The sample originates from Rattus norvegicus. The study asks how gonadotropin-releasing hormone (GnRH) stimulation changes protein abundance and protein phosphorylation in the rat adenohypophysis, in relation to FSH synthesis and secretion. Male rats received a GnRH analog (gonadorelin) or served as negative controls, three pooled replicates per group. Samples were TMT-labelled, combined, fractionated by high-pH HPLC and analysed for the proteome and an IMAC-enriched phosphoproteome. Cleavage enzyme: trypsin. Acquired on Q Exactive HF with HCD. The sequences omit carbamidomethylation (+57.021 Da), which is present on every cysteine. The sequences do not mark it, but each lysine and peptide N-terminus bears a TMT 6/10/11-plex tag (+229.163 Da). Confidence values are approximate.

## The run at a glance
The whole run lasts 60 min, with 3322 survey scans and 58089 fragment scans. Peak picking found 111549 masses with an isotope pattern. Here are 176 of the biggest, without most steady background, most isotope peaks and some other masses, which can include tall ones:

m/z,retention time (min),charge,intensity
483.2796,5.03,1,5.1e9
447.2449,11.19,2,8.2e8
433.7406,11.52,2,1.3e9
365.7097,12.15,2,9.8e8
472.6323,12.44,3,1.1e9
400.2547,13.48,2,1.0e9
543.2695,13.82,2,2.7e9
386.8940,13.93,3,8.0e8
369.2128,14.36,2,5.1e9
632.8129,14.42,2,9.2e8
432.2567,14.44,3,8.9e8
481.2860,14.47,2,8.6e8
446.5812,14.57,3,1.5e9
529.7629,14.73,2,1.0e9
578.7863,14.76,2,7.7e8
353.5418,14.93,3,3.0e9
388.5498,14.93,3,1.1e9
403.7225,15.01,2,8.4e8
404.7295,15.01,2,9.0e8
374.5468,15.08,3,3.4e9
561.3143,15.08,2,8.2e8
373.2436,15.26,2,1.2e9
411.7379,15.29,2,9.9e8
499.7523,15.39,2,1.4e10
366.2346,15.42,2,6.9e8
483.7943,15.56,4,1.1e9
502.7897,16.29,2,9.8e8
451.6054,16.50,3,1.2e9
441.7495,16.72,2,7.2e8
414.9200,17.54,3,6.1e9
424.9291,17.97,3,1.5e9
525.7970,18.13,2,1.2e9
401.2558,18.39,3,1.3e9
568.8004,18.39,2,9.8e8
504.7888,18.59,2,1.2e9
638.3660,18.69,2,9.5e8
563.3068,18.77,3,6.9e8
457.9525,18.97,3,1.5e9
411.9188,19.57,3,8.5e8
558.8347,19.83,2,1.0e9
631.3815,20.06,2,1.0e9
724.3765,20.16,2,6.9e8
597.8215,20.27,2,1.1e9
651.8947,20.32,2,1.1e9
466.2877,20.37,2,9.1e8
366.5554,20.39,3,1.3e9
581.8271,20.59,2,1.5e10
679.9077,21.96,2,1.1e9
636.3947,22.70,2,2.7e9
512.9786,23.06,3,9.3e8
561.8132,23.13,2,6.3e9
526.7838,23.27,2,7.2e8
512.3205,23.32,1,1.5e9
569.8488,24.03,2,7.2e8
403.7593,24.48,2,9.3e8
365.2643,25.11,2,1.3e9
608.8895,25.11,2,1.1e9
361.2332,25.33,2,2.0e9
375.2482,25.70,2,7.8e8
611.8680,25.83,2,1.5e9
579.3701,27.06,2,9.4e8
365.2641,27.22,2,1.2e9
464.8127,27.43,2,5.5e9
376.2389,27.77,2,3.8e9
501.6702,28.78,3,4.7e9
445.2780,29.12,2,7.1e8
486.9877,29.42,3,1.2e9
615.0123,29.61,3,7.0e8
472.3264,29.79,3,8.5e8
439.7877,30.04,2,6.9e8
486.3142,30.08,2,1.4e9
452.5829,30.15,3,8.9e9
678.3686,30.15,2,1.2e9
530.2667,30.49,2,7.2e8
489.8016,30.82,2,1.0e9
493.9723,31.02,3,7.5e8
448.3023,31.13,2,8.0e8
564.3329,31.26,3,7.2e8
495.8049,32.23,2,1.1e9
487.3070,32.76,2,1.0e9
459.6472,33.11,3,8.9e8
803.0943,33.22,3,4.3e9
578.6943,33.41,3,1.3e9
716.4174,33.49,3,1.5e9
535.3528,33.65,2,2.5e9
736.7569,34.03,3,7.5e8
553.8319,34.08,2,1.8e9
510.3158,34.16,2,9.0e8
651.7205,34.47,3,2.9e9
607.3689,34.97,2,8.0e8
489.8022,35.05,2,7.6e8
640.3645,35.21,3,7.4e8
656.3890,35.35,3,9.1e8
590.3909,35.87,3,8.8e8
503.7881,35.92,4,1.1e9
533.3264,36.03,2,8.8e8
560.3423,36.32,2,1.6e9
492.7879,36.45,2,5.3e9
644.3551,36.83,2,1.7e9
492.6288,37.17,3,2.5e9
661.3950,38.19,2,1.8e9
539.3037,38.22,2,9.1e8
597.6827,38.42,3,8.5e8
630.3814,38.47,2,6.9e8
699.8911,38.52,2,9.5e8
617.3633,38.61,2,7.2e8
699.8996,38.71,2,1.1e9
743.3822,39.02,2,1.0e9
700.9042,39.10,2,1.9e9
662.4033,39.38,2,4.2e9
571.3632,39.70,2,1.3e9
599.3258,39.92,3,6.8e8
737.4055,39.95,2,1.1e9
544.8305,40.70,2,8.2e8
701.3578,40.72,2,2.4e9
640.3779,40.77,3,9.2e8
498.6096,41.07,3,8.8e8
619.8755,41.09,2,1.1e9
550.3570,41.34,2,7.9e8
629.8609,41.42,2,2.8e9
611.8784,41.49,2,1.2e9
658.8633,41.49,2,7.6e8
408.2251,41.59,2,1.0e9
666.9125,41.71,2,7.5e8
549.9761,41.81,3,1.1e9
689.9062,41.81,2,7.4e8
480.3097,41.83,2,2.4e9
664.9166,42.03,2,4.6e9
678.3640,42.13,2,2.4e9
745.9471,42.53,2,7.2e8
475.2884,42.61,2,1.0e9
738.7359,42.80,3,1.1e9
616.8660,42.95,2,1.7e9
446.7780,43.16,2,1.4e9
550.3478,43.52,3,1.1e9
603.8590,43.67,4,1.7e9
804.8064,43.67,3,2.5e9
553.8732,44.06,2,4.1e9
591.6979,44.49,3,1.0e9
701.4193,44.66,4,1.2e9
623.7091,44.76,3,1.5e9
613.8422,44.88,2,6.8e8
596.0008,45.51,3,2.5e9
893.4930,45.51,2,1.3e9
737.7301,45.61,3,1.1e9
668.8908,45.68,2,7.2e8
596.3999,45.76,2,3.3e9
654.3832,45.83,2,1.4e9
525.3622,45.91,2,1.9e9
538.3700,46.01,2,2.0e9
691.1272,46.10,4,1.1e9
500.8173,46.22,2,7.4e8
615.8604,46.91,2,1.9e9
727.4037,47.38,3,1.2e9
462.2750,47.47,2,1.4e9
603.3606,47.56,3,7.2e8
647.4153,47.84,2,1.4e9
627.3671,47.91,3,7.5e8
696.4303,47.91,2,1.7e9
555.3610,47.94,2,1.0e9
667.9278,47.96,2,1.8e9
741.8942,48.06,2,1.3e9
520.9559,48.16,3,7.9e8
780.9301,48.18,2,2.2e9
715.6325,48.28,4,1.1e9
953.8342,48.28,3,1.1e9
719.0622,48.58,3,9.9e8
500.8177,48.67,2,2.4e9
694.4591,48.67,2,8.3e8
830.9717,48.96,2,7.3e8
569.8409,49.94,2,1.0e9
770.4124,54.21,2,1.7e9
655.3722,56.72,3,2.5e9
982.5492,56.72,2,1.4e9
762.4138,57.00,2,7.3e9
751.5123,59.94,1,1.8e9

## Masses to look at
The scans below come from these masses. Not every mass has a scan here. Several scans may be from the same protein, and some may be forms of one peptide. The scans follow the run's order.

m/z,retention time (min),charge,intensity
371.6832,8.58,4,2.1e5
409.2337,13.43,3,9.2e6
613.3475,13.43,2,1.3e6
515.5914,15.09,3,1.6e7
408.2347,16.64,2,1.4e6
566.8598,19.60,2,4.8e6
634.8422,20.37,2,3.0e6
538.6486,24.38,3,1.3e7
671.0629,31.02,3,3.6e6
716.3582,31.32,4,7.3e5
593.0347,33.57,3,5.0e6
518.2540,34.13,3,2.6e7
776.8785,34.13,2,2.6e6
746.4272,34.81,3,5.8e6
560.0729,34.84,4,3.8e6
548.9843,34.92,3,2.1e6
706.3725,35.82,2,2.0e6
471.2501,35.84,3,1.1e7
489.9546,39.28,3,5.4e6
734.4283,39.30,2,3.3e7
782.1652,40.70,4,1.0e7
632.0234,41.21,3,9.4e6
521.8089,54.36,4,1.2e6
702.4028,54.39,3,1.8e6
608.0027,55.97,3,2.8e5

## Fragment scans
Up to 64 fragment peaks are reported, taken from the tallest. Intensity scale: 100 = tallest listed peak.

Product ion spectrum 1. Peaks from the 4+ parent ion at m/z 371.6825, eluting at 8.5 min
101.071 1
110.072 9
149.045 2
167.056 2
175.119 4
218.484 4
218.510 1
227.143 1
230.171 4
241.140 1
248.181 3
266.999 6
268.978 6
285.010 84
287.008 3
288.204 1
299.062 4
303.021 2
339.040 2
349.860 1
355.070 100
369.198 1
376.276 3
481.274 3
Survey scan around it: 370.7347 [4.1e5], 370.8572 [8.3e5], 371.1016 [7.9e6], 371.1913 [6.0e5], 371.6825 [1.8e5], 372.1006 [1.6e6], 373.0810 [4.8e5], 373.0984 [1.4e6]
Call: NHLDQMM(ox)HGR
Chance of being right: 50%
Not ruled out: NHLDQM(ox)MHGR, probability 40%
The doubt is over which residue is modified.
Protein: Schlafen family member 5 (Slfn5, A0A096MK60)
Fragment ions under the best match: 101.07 immonium Q; 110.07 immonium H; 175.12 y1; 230.17 tag ion; 241.14 b2(2+); 369.20 y3; 481.27 b2

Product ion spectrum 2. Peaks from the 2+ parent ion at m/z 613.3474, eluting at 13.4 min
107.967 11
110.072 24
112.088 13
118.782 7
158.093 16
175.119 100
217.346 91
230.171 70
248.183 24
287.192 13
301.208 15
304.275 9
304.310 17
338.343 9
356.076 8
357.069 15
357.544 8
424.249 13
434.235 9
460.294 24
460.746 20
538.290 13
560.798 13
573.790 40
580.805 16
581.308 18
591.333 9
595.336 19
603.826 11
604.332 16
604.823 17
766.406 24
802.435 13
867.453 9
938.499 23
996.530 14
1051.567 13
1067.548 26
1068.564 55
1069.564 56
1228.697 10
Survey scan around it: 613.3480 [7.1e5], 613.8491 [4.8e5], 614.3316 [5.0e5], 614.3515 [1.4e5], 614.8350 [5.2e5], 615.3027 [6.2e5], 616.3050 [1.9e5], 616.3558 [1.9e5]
Call: GHNVETALR
Chance of being right: 99%
Not ruled out: n/a
Protein: Heat shock protein family A (Hsp70) member 12B (Hspa12b, A0A8I5Y935)
Fragment ions: 110.07 immonium H; 112.09 immonium R-NH3; 158.09 y1-NH3; 175.12 y1; 230.17 tag ion; 287.19 b1; 424.25 b2; 434.24 b6(2+); 460.29 y4; 460.75 b7-H2O(2+); 538.29 b3; 604.33 parent-H2O(2+); 604.82 parent-NH3(2+); 766.41 b5; 802.44 y7; 867.45 b6; 938.50 b7; 1051.57 b8

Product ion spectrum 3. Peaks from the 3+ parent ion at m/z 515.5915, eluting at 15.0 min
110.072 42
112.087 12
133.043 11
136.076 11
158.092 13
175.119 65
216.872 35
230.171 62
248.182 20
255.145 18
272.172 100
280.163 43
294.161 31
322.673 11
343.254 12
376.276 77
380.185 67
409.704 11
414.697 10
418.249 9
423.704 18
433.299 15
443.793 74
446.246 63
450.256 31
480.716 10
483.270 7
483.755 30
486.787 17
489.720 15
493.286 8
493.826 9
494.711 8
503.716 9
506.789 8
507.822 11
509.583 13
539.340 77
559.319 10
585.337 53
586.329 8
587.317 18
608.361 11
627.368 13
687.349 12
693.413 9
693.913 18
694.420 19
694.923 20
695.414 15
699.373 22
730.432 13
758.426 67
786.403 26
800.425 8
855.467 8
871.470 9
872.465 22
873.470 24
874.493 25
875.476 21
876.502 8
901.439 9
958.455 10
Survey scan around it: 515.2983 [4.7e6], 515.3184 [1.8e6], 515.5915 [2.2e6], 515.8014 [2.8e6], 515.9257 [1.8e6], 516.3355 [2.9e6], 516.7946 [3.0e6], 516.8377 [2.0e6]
Call: YGHGDSCYK
Chance of being right: 99%
Not ruled out: n/a
Protein: Cytochrome c oxidase assembly factor 7 (Coa7, A6JYU7)
Fragment ions: 110.07 immonium H; 133.04 immonium C(cam); 136.08 immonium Y; 230.17 tag ion; 294.16 b3(2+); 322.67 b4(2+); 376.28 y1; 380.19 b5(2+); 414.70 b6-H2O(2+); 423.70 b6(2+); 450.26 b2; 494.71 b7-H2O(2+); 503.72 b7(2+); 509.58 parent-H2O(3+); 539.34 y2; 559.32 a3; 587.32 b3; 699.37 y3; 786.40 y4; 901.44 y5; 958.46 y6

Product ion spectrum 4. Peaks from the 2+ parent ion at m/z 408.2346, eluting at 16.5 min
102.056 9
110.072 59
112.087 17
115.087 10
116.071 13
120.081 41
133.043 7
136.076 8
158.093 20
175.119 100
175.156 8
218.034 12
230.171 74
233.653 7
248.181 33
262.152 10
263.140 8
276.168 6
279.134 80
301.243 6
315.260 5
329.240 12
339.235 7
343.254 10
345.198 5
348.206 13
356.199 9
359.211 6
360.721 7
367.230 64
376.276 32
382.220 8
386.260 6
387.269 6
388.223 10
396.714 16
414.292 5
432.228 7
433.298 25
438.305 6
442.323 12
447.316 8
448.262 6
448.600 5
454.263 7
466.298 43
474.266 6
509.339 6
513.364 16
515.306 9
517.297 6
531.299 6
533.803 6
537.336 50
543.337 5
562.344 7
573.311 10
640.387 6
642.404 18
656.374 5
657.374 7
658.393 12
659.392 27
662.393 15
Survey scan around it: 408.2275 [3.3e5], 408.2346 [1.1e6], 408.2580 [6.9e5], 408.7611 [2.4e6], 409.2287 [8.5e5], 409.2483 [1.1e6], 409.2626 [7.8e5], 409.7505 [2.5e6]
Call: no peptide assigned

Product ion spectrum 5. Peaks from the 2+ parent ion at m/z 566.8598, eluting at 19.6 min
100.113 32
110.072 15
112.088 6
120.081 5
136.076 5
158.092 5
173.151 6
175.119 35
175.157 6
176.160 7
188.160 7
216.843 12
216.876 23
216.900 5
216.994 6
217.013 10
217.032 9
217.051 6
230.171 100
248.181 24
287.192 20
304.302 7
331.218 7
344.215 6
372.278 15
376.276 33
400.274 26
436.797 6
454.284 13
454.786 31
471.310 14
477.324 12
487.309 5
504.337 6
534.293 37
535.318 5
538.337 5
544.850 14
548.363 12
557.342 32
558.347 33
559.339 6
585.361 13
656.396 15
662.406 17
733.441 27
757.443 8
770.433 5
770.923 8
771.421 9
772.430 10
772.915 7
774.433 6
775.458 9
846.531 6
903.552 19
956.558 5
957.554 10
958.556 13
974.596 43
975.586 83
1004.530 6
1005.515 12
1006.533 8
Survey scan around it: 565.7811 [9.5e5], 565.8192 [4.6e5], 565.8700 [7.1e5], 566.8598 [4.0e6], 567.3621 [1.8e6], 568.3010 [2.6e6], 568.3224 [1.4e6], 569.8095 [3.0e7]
Call: GIANATK
Chance of being right: 99%
Not ruled out: n/a
Protein: NADH dehydrogenase [ubiquinone] 1 alpha subcomplex subunit 9, mitochondrial (Ndufa9, Q5BK63)
Fragment ions: 230.17 tag ion; 287.19 b1; 372.28 a2; 376.28 y1; 400.27 b2; 471.31 b3; 477.32 y2; 548.36 y3; 558.35 parent-NH3(2+); 585.36 b4; 656.40 b5; 662.41 y4; 733.44 y5; 757.44 b6; 846.53 y6

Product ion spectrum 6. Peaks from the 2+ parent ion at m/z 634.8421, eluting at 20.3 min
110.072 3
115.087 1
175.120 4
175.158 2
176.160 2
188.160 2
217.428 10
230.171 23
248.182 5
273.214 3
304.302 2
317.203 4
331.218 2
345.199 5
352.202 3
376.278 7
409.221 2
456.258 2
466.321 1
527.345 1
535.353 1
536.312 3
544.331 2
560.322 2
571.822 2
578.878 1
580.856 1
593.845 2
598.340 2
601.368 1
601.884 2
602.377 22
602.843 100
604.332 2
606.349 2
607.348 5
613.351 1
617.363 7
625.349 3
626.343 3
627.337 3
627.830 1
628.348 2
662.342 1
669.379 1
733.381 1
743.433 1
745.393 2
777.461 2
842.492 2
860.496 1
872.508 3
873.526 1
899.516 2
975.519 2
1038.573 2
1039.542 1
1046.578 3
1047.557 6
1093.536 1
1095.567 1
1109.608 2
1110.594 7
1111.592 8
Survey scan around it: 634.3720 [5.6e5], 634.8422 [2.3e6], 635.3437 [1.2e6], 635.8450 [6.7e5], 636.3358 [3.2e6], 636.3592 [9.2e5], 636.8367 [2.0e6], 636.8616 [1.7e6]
Call: DM(ox)GLACK
Chance of being right: 90%
Not ruled out: n/a
Protein: Cytochrome c oxidase assembly factor 7 (Coa7, A6JYU7)
Fragment ions: 230.17 tag ion; 317.20 a1; 345.20 b1; 352.20 y4-NH3(2+); 376.28 y1; 536.31 y2; 602.84 parent-CH4SO(2+); 607.35 y3; 626.34 parent-NH3(2+); 662.34 b4; 669.38 b5-CH4SO; 733.38 b5; 777.46 y5; 860.50 y6-CH4SO

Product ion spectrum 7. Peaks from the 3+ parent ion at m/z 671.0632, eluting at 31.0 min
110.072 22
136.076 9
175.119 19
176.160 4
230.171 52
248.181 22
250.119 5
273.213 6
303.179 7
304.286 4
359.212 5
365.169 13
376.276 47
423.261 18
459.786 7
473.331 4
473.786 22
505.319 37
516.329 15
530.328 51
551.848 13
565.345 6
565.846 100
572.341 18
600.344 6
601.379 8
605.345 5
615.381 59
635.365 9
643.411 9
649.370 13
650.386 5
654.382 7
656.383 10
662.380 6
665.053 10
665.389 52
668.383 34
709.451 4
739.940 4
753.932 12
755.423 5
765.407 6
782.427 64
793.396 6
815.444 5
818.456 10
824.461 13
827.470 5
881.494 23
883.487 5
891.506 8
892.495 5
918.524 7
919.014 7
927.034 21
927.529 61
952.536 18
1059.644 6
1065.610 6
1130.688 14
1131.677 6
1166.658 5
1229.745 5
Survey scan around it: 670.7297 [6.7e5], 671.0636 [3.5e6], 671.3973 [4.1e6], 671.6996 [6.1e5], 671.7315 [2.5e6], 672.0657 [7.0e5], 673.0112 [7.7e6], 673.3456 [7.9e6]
Call: EKETLAVNYEK
Chance of being right: 99%
Not ruled out: n/a
Protein: Coiled-coil domain containing 6 (Ccdc6, D4AEK9)
Fragment ions: 136.08 immonium Y; 230.17 tag ion; 359.21 b1; 376.28 y1; 423.26 b3(2+); 473.79 b4(2+); 505.32 y2; 530.33 b5(2+); 565.85 b6(2+); 615.38 b7(2+); 665.05 parent-H2O(3+); 665.39 parent-NH3(3+); 668.38 y3; 753.93 b9(2+); 765.41 y4-NH3; 782.43 y4; 818.46 b10(2+); 881.49 y5; 952.54 y6; 1059.64 b5; 1065.61 y7; 1130.69 b6; 1166.66 y8; 1229.75 b7

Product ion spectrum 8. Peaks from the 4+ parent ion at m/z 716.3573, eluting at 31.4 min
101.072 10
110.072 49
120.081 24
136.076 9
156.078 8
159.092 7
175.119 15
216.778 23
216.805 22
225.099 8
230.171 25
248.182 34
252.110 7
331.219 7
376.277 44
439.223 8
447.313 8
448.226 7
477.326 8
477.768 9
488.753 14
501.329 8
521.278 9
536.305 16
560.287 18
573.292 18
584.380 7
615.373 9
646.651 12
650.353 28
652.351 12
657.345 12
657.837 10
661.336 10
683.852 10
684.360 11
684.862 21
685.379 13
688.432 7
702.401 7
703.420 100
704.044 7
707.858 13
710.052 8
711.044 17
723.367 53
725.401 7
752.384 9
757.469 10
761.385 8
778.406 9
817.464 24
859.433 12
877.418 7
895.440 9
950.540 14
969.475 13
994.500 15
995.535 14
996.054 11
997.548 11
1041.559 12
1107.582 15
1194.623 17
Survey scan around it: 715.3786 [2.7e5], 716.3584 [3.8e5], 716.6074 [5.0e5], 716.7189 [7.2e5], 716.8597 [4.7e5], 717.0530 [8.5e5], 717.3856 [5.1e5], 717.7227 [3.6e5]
Call: TAVHSEFIHDHVDYGFQNCK
Chance of being right: 99%
Not ruled out: n/a
Protein: Glutathione reductase (Gsr, A0A8I6A0A3)
Fragment ions: 101.07 immonium Q; 110.07 immonium H; 120.08 immonium F; 136.08 immonium Y; 230.17 tag ion; 331.22 b1; 376.28 y1; 501.33 b3; 536.31 y2; 573.29 y7(2+); 646.65 b15(3+); 650.35 y3; 683.85 b10(2+); 684.36 b10(2+) isotope; 752.38 b11(2+); 761.39 y4-NH3; 778.41 y4; 859.43 b13(2+); 969.48 b15(2+)

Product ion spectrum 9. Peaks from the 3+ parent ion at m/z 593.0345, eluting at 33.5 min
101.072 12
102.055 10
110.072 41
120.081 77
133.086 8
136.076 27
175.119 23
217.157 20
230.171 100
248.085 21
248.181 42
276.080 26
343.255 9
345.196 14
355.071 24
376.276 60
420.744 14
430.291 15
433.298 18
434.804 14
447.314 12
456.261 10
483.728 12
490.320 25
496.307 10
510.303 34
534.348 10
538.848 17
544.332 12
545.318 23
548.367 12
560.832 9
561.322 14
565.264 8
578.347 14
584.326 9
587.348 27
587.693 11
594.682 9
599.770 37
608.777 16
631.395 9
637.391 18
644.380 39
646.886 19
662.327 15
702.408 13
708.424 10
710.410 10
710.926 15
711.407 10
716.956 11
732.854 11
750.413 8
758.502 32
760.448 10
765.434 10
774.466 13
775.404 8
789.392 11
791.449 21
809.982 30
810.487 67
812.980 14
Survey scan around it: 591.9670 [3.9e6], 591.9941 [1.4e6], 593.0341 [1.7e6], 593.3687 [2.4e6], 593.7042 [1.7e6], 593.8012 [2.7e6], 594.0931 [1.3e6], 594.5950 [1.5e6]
Call: DSVMKPLTAK
Chance of being right: 99%
Not ruled out: n/a
Protein: Schlafen family member 5 (Slfn5, A0A096MK60)
Fragment ions: 230.17 tag ion; 345.20 b1; 376.28 y1; 430.29 y2-NH3; 447.31 y2; 510.30 b5(2+); 548.37 y3; 587.35 parent-NH3(3+); 662.33 b4; 716.96 y9(2+); 758.50 y5

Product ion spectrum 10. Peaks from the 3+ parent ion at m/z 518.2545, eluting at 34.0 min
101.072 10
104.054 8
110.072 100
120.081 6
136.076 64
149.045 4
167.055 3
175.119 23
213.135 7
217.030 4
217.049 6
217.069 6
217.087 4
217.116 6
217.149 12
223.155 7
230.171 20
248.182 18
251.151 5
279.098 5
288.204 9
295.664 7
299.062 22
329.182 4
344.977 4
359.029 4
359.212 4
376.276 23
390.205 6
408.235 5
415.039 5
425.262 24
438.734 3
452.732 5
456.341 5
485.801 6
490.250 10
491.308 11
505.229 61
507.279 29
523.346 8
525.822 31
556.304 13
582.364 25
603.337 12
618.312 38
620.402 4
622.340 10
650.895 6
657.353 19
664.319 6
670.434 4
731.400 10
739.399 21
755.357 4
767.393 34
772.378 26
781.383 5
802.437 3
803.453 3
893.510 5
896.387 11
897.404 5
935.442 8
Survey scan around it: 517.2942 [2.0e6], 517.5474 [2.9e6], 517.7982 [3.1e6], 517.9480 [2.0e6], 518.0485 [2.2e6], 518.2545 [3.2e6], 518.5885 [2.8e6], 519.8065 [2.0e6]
Call: CDIYDTMHLR
Chance of being right: 99%
Not ruled out: n/a
Protein: NADH dehydrogenase [ubiquinone] 1 alpha subcomplex subunit 9, mitochondrial (Ndufa9, Q5BK63)
Fragment ions: 104.05 immonium M; 110.07 immonium H; 136.08 immonium Y; 175.12 y1; 213.14 y3(2+); 223.16 HL-CO internal; 230.17 tag ion; 251.15 HL internal; 279.10 YD internal; 288.20 y2; 329.18 y5(2+); 390.21 b1; 408.24 y3-NH3; 425.26 y3; 505.23 b2; 556.30 y4; 618.31 b3; 657.35 y5; 755.36 y6-NH3; 772.38 y6; 781.38 b4; 935.44 y7
Further peaks fit a co-eluting peptide: EMLQAQMDK, charge 3, m/z 517.95; its peaks: 376.28 y1; 490.25 b2; 603.34 b3; 622.34 y3; 731.40 b4; 802.44 b5

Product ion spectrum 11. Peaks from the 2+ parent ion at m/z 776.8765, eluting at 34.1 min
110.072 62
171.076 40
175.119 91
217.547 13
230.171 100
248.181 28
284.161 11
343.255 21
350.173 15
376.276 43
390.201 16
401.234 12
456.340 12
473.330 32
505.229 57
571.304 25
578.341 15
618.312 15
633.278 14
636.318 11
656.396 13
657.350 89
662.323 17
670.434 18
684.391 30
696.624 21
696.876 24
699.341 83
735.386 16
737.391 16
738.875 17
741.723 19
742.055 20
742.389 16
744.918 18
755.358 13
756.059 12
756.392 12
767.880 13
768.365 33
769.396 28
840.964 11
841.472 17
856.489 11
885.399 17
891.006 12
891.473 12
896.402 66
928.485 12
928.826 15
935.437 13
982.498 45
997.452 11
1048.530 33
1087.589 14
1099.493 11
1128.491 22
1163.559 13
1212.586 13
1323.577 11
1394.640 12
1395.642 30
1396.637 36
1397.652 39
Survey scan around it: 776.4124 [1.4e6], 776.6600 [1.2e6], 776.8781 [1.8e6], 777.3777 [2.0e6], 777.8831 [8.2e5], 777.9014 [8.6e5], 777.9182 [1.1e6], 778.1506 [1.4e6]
The same neutral mass as scan 10, in a different charge state and at about the same time. The peaks in common include scan 10's b1, b2, b3, y1, y5 and y7.
Call: CDIYDTMHLR
Chance of being right: 99%
Not ruled out: n/a
Protein: NADH dehydrogenase [ubiquinone] 1 alpha subcomplex subunit 9, mitochondrial (Ndufa9, Q5BK63)
Fragment ions: 110.07 immonium H; 175.12 y1; 230.17 tag ion; 390.20 b1; 505.23 b2; 618.31 b3; 633.28 b8(2+); 657.35 y5; 755.36 y6-NH3; 768.37 parent-NH3(2+); 896.40 b5; 935.44 y7; 997.45 b6; 1048.53 y8; 1128.49 b7; 1163.56 y9

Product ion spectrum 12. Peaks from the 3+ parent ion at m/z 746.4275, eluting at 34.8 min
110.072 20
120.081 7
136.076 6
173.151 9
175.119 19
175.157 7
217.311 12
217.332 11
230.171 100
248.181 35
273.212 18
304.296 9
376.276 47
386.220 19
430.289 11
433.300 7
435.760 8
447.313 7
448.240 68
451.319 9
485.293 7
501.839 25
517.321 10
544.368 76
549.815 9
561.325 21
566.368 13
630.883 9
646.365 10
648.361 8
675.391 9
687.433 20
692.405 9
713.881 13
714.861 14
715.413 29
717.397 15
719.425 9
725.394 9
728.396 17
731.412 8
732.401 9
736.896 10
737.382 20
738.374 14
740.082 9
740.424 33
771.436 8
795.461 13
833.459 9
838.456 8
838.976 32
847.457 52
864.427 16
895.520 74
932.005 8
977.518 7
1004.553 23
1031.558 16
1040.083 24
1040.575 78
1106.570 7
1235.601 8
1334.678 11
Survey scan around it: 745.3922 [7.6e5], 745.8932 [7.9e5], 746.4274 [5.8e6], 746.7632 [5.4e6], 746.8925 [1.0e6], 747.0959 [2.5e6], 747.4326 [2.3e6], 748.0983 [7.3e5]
Call: W(diox)LSSEIEETKPAK
Chance of being right: 90%
Not ruled out: n/a
Protein: NADH dehydrogenase [ubiquinone] 1 alpha subcomplex subunit 9, mitochondrial (Ndufa9, Q5BK63)
Fragment ions: 230.17 tag ion; 376.28 y1; 430.29 y2-NH3; 447.31 y2; 448.24 b1; 451.32 y4(2+); 501.84 y5(2+); 544.37 y3; 561.33 b2; 566.37 y6(2+); 630.88 y7(2+); 648.36 b3; 687.43 y8(2+); 717.40 EETK internal; 740.42 parent-H2O(3+); 795.46 y10(2+); 838.46 b10-H2O(2+); 838.98 y11(2+); 847.46 b10(2+); 864.43 b5; 895.52 y12(2+); 977.52 b6; 1106.57 b7; 1235.60 b8

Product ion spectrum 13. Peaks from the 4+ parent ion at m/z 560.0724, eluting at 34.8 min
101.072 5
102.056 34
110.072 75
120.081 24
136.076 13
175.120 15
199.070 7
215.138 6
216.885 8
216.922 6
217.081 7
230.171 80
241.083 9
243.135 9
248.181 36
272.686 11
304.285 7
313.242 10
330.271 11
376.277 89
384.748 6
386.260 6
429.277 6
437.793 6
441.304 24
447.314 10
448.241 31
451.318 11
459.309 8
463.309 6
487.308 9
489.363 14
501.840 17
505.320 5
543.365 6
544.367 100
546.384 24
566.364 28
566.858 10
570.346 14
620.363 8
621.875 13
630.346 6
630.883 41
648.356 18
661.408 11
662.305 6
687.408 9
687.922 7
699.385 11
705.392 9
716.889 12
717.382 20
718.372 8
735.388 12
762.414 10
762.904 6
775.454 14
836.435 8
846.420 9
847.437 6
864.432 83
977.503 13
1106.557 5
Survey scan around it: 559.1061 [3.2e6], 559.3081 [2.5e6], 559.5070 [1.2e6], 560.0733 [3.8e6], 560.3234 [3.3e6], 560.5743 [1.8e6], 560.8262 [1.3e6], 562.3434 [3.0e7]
Same neutral mass as scan 12, in a different charge state and at about the same time. Shared peaks include scan 12's b7, y1, y2, y3, y4(2+), y5(2+), y6(2+) and y7(2+).
Call: W(diox)LSSEIEETKPAK
Chance of being right: 90%
Not ruled out: n/a
Protein: NADH dehydrogenase [ubiquinone] 1 alpha subcomplex subunit 9, mitochondrial (Ndufa9, Q5BK63)
Fragment ions: 102.06 immonium E; 199.07 SE-H2O internal; 215.14 EI-CO internal; 217.08 SE internal; 230.17 tag ion; 243.14 EI internal; 272.69 y3(2+); 376.28 y1; 447.31 y2; 448.24 b1; 451.32 y4(2+); 501.84 y5(2+); 544.37 y3; 566.36 y6(2+); 620.36 a3; 621.88 y7-H2O(2+); 630.35 b3-H2O; 630.88 y7(2+); 648.36 b3; 717.38 b4-H2O; 735.39 b4; 836.44 a5; 846.42 b5-H2O; 864.43 b5; 1106.56 b7

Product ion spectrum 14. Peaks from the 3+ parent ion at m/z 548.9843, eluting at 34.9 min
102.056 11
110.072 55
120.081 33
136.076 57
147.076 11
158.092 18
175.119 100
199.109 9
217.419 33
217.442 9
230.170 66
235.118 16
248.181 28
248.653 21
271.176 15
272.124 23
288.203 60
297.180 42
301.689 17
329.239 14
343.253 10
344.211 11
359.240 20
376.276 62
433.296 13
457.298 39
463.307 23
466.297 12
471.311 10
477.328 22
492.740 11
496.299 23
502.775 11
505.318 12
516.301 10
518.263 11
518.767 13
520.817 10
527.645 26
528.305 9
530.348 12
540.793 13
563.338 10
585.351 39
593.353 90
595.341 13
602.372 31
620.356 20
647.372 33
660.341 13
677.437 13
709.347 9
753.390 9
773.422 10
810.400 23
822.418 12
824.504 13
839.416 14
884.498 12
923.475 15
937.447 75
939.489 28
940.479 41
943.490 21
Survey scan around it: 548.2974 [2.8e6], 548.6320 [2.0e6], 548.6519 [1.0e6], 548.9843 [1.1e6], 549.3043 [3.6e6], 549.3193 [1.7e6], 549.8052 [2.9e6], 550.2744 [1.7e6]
Call: LQNIADASPEK selected as M+1
Chance of being right: 65%
Not ruled out: n/a
Protein: Lysosomal-trafficking regulator (Lyst, A0A8I6B436), if the peptide is right
Fragment ions: 102.06 immonium E; 230.17 tag ion; 301.69 y3(2+); 343.25 b1; 376.28 y1; 471.31 b2; 505.32 y2; 585.35 b3; 602.37 y3; 884.50 b6

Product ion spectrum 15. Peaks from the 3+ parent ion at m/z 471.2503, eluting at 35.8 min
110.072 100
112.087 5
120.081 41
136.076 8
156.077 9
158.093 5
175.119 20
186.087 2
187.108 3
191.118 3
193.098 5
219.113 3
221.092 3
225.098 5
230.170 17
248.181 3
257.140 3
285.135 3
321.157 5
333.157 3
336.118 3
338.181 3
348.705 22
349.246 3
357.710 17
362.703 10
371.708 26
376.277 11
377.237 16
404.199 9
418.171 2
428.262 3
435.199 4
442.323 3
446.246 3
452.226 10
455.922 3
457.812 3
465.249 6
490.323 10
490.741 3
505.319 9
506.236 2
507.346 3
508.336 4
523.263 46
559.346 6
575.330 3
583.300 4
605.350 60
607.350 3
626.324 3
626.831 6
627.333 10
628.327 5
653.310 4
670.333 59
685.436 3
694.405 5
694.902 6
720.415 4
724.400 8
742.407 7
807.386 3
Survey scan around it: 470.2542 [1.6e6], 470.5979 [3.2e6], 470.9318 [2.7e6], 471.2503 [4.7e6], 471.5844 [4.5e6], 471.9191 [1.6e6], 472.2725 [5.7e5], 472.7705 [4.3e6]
Call: FLN(deam)HFANYR
Chance of being right: 99%
Not ruled out: n/a
Protein: NADH dehydrogenase [ubiquinone] 1 alpha subcomplex subunit 9, mitochondrial (Ndufa9, Q5BK63)
Fragment ions: 110.07 immonium H; 112.09 immonium R-NH3; 120.08 immonium F; 136.08 immonium Y; 158.09 y1-NH3; 175.12 y1; 186.09 AN internal; 191.12 FA-CO internal; 219.11 FA internal; 230.17 tag ion; 257.14 HF-CO internal; 285.14 HF internal; 321.16 y2-NH3; 333.16 FAN internal; 338.18 y2; 349.25 a1; 362.70 b4-H2O(2+); 371.71 b4(2+); 377.24 b1; 404.20 y6(2+); 435.20 y3-NH3; 452.23 y3; 465.25 parent-H2O(3+); 490.32 b2; 506.24 y4-NH3; 523.26 y4; 605.35 b3; 653.31 y5-NH3; 670.33 y5; 724.40 b4-H2O; 742.41 b4; 807.39 y6

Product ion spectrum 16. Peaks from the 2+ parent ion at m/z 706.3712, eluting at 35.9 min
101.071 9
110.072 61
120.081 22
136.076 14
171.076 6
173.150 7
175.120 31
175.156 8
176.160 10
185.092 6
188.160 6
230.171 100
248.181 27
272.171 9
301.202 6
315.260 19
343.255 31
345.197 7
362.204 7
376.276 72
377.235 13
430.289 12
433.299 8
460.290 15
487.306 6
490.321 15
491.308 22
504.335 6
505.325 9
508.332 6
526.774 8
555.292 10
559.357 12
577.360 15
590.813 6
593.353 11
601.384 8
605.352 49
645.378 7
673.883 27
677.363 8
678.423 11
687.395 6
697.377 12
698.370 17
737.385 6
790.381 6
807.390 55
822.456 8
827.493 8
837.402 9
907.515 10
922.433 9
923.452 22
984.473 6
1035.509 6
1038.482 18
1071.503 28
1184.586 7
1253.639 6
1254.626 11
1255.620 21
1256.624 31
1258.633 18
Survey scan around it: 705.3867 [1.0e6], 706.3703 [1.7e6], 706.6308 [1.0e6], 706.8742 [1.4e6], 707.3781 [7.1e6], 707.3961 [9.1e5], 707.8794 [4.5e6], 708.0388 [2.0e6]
Same neutral mass as scan 15, at another charge and at about the same time. The peaks in common include scan 15's b1, b2, b3, y1 and y6.
Call: FLN(deam)HFANYR
Chance of being right: 95%
Not ruled out: n/a
Protein: NADH dehydrogenase [ubiquinone] 1 alpha subcomplex subunit 9, mitochondrial (Ndufa9, Q5BK63)
Fragment ions: 110.07 immonium H; 120.08 immonium F; 136.08 immonium Y; 175.12 y1; 230.17 tag ion; 377.24 b1; 490.32 b2; 577.36 a3; 605.35 b3; 697.38 parent-H2O(2+); 807.39 y6; 922.43 y7; 1035.51 y8

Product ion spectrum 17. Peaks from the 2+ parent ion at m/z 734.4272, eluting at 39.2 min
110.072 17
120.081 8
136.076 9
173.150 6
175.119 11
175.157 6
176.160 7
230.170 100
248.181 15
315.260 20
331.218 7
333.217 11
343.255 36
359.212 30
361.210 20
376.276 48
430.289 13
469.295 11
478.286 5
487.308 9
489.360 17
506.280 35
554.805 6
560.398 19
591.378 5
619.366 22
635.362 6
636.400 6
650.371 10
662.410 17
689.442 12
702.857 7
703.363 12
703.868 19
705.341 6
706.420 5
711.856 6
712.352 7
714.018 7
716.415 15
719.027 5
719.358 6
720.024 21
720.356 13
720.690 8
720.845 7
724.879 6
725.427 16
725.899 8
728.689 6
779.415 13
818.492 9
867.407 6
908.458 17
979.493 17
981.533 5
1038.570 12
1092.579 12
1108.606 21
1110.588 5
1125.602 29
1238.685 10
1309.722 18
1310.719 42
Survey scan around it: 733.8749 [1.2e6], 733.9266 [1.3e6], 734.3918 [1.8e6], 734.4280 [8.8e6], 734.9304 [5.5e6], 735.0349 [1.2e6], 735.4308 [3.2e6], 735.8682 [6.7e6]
Call: LSGYEEALK
Chance of being right: 99%
Not ruled out: n/a
Protein: Cytoskeleton-associated protein 5 (Ckap5, A0A8I6ALB1)
Fragment ions: 136.08 immonium Y; 230.17 tag ion; 315.26 a1; 343.26 b1; 376.28 y1; 430.29 b2; 469.30 b3-H2O; 487.31 b3; 489.36 y2; 560.40 y3; 650.37 b4; 689.44 y4; 725.43 parent-H2O(2+); 779.42 b5; 908.46 b6; 979.49 b7; 1038.57 y7; 1092.58 b8; 1125.60 y8

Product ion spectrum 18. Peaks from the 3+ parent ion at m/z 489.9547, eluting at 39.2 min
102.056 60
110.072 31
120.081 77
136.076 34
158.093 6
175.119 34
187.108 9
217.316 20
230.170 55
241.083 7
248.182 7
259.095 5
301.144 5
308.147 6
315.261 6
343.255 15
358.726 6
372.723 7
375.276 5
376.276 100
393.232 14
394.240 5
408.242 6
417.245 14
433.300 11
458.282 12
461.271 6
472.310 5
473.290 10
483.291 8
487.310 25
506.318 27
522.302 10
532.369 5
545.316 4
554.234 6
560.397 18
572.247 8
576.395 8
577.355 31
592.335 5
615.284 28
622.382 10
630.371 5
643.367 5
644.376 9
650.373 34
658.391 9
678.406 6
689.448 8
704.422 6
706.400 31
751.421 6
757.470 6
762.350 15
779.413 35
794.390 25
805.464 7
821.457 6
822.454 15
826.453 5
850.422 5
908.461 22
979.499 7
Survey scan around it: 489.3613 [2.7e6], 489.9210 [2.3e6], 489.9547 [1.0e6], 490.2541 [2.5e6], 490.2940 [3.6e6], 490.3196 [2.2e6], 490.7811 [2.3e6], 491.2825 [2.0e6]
The same neutral mass as scan 17, at another charge and at about the same time. The peaks in common include scan 17's b3, b4, b5, b6, b7, y1, y3 and y4.
Call: LSGYEEALK
Chance of being right: 99%
Not ruled out: n/a
Protein: Cytoskeleton-associated protein 5 (Ckap5, A0A8I6ALB1)
Fragment ions: 102.06 immonium E; 136.08 immonium Y; 230.17 tag ion; 315.26 a1; 343.26 b1; 376.28 y1; 487.31 b3; 560.40 y3; 622.38 a4; 650.37 b4; 689.45 y4; 751.42 a5; 779.41 b5; 908.46 b6; 979.50 b7

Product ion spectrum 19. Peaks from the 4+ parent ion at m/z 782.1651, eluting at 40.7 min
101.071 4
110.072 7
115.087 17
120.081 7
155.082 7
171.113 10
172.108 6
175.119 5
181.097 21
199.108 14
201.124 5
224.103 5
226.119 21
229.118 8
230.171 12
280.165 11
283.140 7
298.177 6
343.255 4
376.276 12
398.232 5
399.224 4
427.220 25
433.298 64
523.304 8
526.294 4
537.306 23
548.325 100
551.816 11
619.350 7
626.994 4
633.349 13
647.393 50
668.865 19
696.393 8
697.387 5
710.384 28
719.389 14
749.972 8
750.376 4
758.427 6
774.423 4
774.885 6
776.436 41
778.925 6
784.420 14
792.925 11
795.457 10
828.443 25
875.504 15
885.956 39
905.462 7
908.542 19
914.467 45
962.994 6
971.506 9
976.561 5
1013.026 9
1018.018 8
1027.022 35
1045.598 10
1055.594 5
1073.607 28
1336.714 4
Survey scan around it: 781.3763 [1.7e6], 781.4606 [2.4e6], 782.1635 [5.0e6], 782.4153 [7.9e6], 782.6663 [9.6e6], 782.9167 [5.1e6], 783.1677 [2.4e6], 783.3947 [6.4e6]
Call: SHIEVIHGYATFADGPQPTVEVN(deam)GK
Chance of being right: 99%
Not ruled out: n/a
Protein: Glutathione reductase (Gsr, A0A8I6A0A3)
Fragment ions: 101.07 immonium Q; 110.07 immonium H; 120.08 immonium F; 155.08 GP internal; 171.11 PT-CO internal; 181.10 PT-H2O internal; 199.11 PT internal; 201.12 TV internal; 226.12 PQ internal; 229.12 EV internal; 230.17 tag ion; 280.17 PTV-H2O internal; 283.14 GPQ internal; 298.18 PTV internal; 376.28 y1; 398.23 b5(2+); 427.22 PTVE internal; 433.30 y2; 523.30 b7(2+); 537.31 y8(2+); 548.33 y3; 551.82 b8(2+); 633.35 b9(2+); 647.39 y4; 668.87 b10(2+); 696.39 b4; 710.38 b11-H2O(2+); 719.39 b11(2+); 758.43 y5-H2O; 776.44 y5; 792.93 b12(2+); 795.46 b5; 828.44 b13(2+); 875.50 y6; 885.96 b14(2+); 905.46 b15-H2O(2+); 908.54 b6; 914.47 b15(2+); 962.99 b16(2+); 976.56 y7; 1018.02 b17-H2O(2+); 1027.02 b17(2+); 1045.60 b7; 1055.59 y8-H2O; 1073.61 y8; 1336.71 b10

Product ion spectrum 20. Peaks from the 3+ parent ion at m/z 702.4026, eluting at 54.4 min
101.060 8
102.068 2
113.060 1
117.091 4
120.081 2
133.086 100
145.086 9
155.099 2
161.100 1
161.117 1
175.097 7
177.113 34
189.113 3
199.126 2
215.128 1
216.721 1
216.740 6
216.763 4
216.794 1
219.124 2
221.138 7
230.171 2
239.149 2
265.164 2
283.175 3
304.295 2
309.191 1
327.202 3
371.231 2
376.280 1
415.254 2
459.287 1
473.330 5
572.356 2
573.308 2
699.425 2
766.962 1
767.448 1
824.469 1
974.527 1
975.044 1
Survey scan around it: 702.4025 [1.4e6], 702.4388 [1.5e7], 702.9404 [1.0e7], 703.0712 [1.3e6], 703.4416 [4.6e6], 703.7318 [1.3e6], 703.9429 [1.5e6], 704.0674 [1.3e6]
Call: none found

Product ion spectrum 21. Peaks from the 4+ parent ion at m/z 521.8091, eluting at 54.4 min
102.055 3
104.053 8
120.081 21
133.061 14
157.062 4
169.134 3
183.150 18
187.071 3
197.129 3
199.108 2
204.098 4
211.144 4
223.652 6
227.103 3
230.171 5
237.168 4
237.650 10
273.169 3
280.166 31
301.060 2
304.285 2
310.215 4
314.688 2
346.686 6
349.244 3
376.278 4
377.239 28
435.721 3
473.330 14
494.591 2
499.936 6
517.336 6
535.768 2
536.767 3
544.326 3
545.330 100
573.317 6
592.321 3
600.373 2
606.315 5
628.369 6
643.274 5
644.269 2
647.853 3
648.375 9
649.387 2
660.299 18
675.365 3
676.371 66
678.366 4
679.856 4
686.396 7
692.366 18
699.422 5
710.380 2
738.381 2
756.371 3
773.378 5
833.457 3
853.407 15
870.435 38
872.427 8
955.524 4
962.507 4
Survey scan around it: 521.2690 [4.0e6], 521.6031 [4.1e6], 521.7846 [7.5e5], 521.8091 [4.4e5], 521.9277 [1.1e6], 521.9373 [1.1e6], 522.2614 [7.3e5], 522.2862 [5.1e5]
Call: LDDIFEPVLIPEPK selected as M+1
Chance of being right: 65%
Not ruled out: n/a
Protein: Cytoskeleton-associated protein 5 (Ckap5, A0A8I6ALB1), if the peptide is right
Fragment ions: 102.06 immonium E; 120.08 immonium F; 230.17 tag ion; 237.17 y2(2+); 376.28 y1; 473.33 y2; 573.32 b3; 686.40 b4; 699.42 y4; 833.46 b5; 962.51 b6

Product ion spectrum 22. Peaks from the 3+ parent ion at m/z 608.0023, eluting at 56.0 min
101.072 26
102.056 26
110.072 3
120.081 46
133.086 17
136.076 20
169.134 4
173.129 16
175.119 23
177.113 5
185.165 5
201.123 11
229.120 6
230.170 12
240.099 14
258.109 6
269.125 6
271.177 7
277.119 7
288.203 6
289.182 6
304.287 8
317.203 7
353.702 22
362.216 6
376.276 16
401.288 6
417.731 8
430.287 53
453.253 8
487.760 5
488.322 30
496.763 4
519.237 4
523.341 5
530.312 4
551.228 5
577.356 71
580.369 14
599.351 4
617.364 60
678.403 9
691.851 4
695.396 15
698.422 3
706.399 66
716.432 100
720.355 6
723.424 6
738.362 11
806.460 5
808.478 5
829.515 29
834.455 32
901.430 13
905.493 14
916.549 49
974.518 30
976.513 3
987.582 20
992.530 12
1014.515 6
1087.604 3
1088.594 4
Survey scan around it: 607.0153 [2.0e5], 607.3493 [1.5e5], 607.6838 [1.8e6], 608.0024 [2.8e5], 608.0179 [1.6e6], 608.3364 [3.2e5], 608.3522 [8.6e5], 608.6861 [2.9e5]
Call: EMFTYLLDGFK
Chance of being right: 90%
Not ruled out: n/a
Protein: Lysosomal-trafficking regulator (Lyst, A0A8I6B436)
Fragment ions: 102.06 immonium E; 120.08 immonium F; 136.08 immonium Y; 230.17 tag ion; 376.28 y1; 523.34 y2; 580.37 y3; 695.40 y4; 720.36 b4-H2O; 738.36 b4; 808.48 y5; 901.43 b5; 1014.52 b6

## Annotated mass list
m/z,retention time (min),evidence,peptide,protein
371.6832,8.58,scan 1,NHLDQMM(ox)HGR (site uncertain),Slfn5
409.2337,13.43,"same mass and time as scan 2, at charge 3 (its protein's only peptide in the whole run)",GHNVETALR,Hspa12b (rests on one peptide)
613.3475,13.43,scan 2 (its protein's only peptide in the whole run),GHNVETALR,Hspa12b (rests on one peptide)
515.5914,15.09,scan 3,YGHGDSCYK,Coa7
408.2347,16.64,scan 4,unlabelled,-
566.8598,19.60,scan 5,GIANATK,Ndufa9
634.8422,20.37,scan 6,DM(ox)GLACK,Coa7
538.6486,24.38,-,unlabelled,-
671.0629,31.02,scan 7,EKETLAVNYEK,Ccdc6
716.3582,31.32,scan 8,TAVHSEFIHDHVDYGFQNCK,Gsr
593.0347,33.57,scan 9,DSVMKPLTAK,Slfn5
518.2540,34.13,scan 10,CDIYDTMHLR,Ndufa9
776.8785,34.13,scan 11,CDIYDTMHLR,Ndufa9
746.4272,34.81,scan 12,W(diox)LSSEIEETKPAK,Ndufa9
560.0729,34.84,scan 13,W(diox)LSSEIEETKPAK,Ndufa9
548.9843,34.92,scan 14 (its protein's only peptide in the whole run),LQNIADASPEK selected as M+1 (uncertain),"Lyst, if the peptide is right (rests on one peptide)"
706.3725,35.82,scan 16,FLN(deam)HFANYR,Ndufa9
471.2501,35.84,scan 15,FLN(deam)HFANYR,Ndufa9
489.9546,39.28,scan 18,LSGYEEALK,Ckap5
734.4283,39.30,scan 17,LSGYEEALK,Ckap5
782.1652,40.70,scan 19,SHIEVIHGYATFADGPQPTVEVN(deam)GK,Gsr
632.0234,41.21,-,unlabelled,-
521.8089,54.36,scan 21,LDDIFEPVLIPEPK selected as M+1 (uncertain),"Ckap5, if the peptide is right"
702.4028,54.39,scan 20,unlabelled,-
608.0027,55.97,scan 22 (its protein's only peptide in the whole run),EMFTYLLDGFK,Lyst (rests on one peptide)

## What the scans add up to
- Scans 1 and 9: 2 peptides of Schlafen family member 5 (Slfn5, A0A096MK60). These scans cover residues 140-149 and 368-377 of its 940 residues.
- Scans 3 and 6: 2 peptides of Cytochrome c oxidase assembly factor 7 (Coa7, A6JYU7). These scans cover residues 65-73 and 167-173 of its 231 residues.
- Scans 5, 10, 11, 12, 13, 15 and 16: 4 peptides of NADH dehydrogenase [ubiquinone] 1 alpha subcomplex subunit 9, mitochondrial (Ndufa9, Q5BK63). These scans cover residues 86-95, 213-221, 248-254 and 361-373 of its 377 residues.
- Scans 8 and 19: 2 peptides of Glutathione reductase (Gsr, A0A8I6A0A3). These scans cover residues 96-115 and 145-169 of its 502 residues.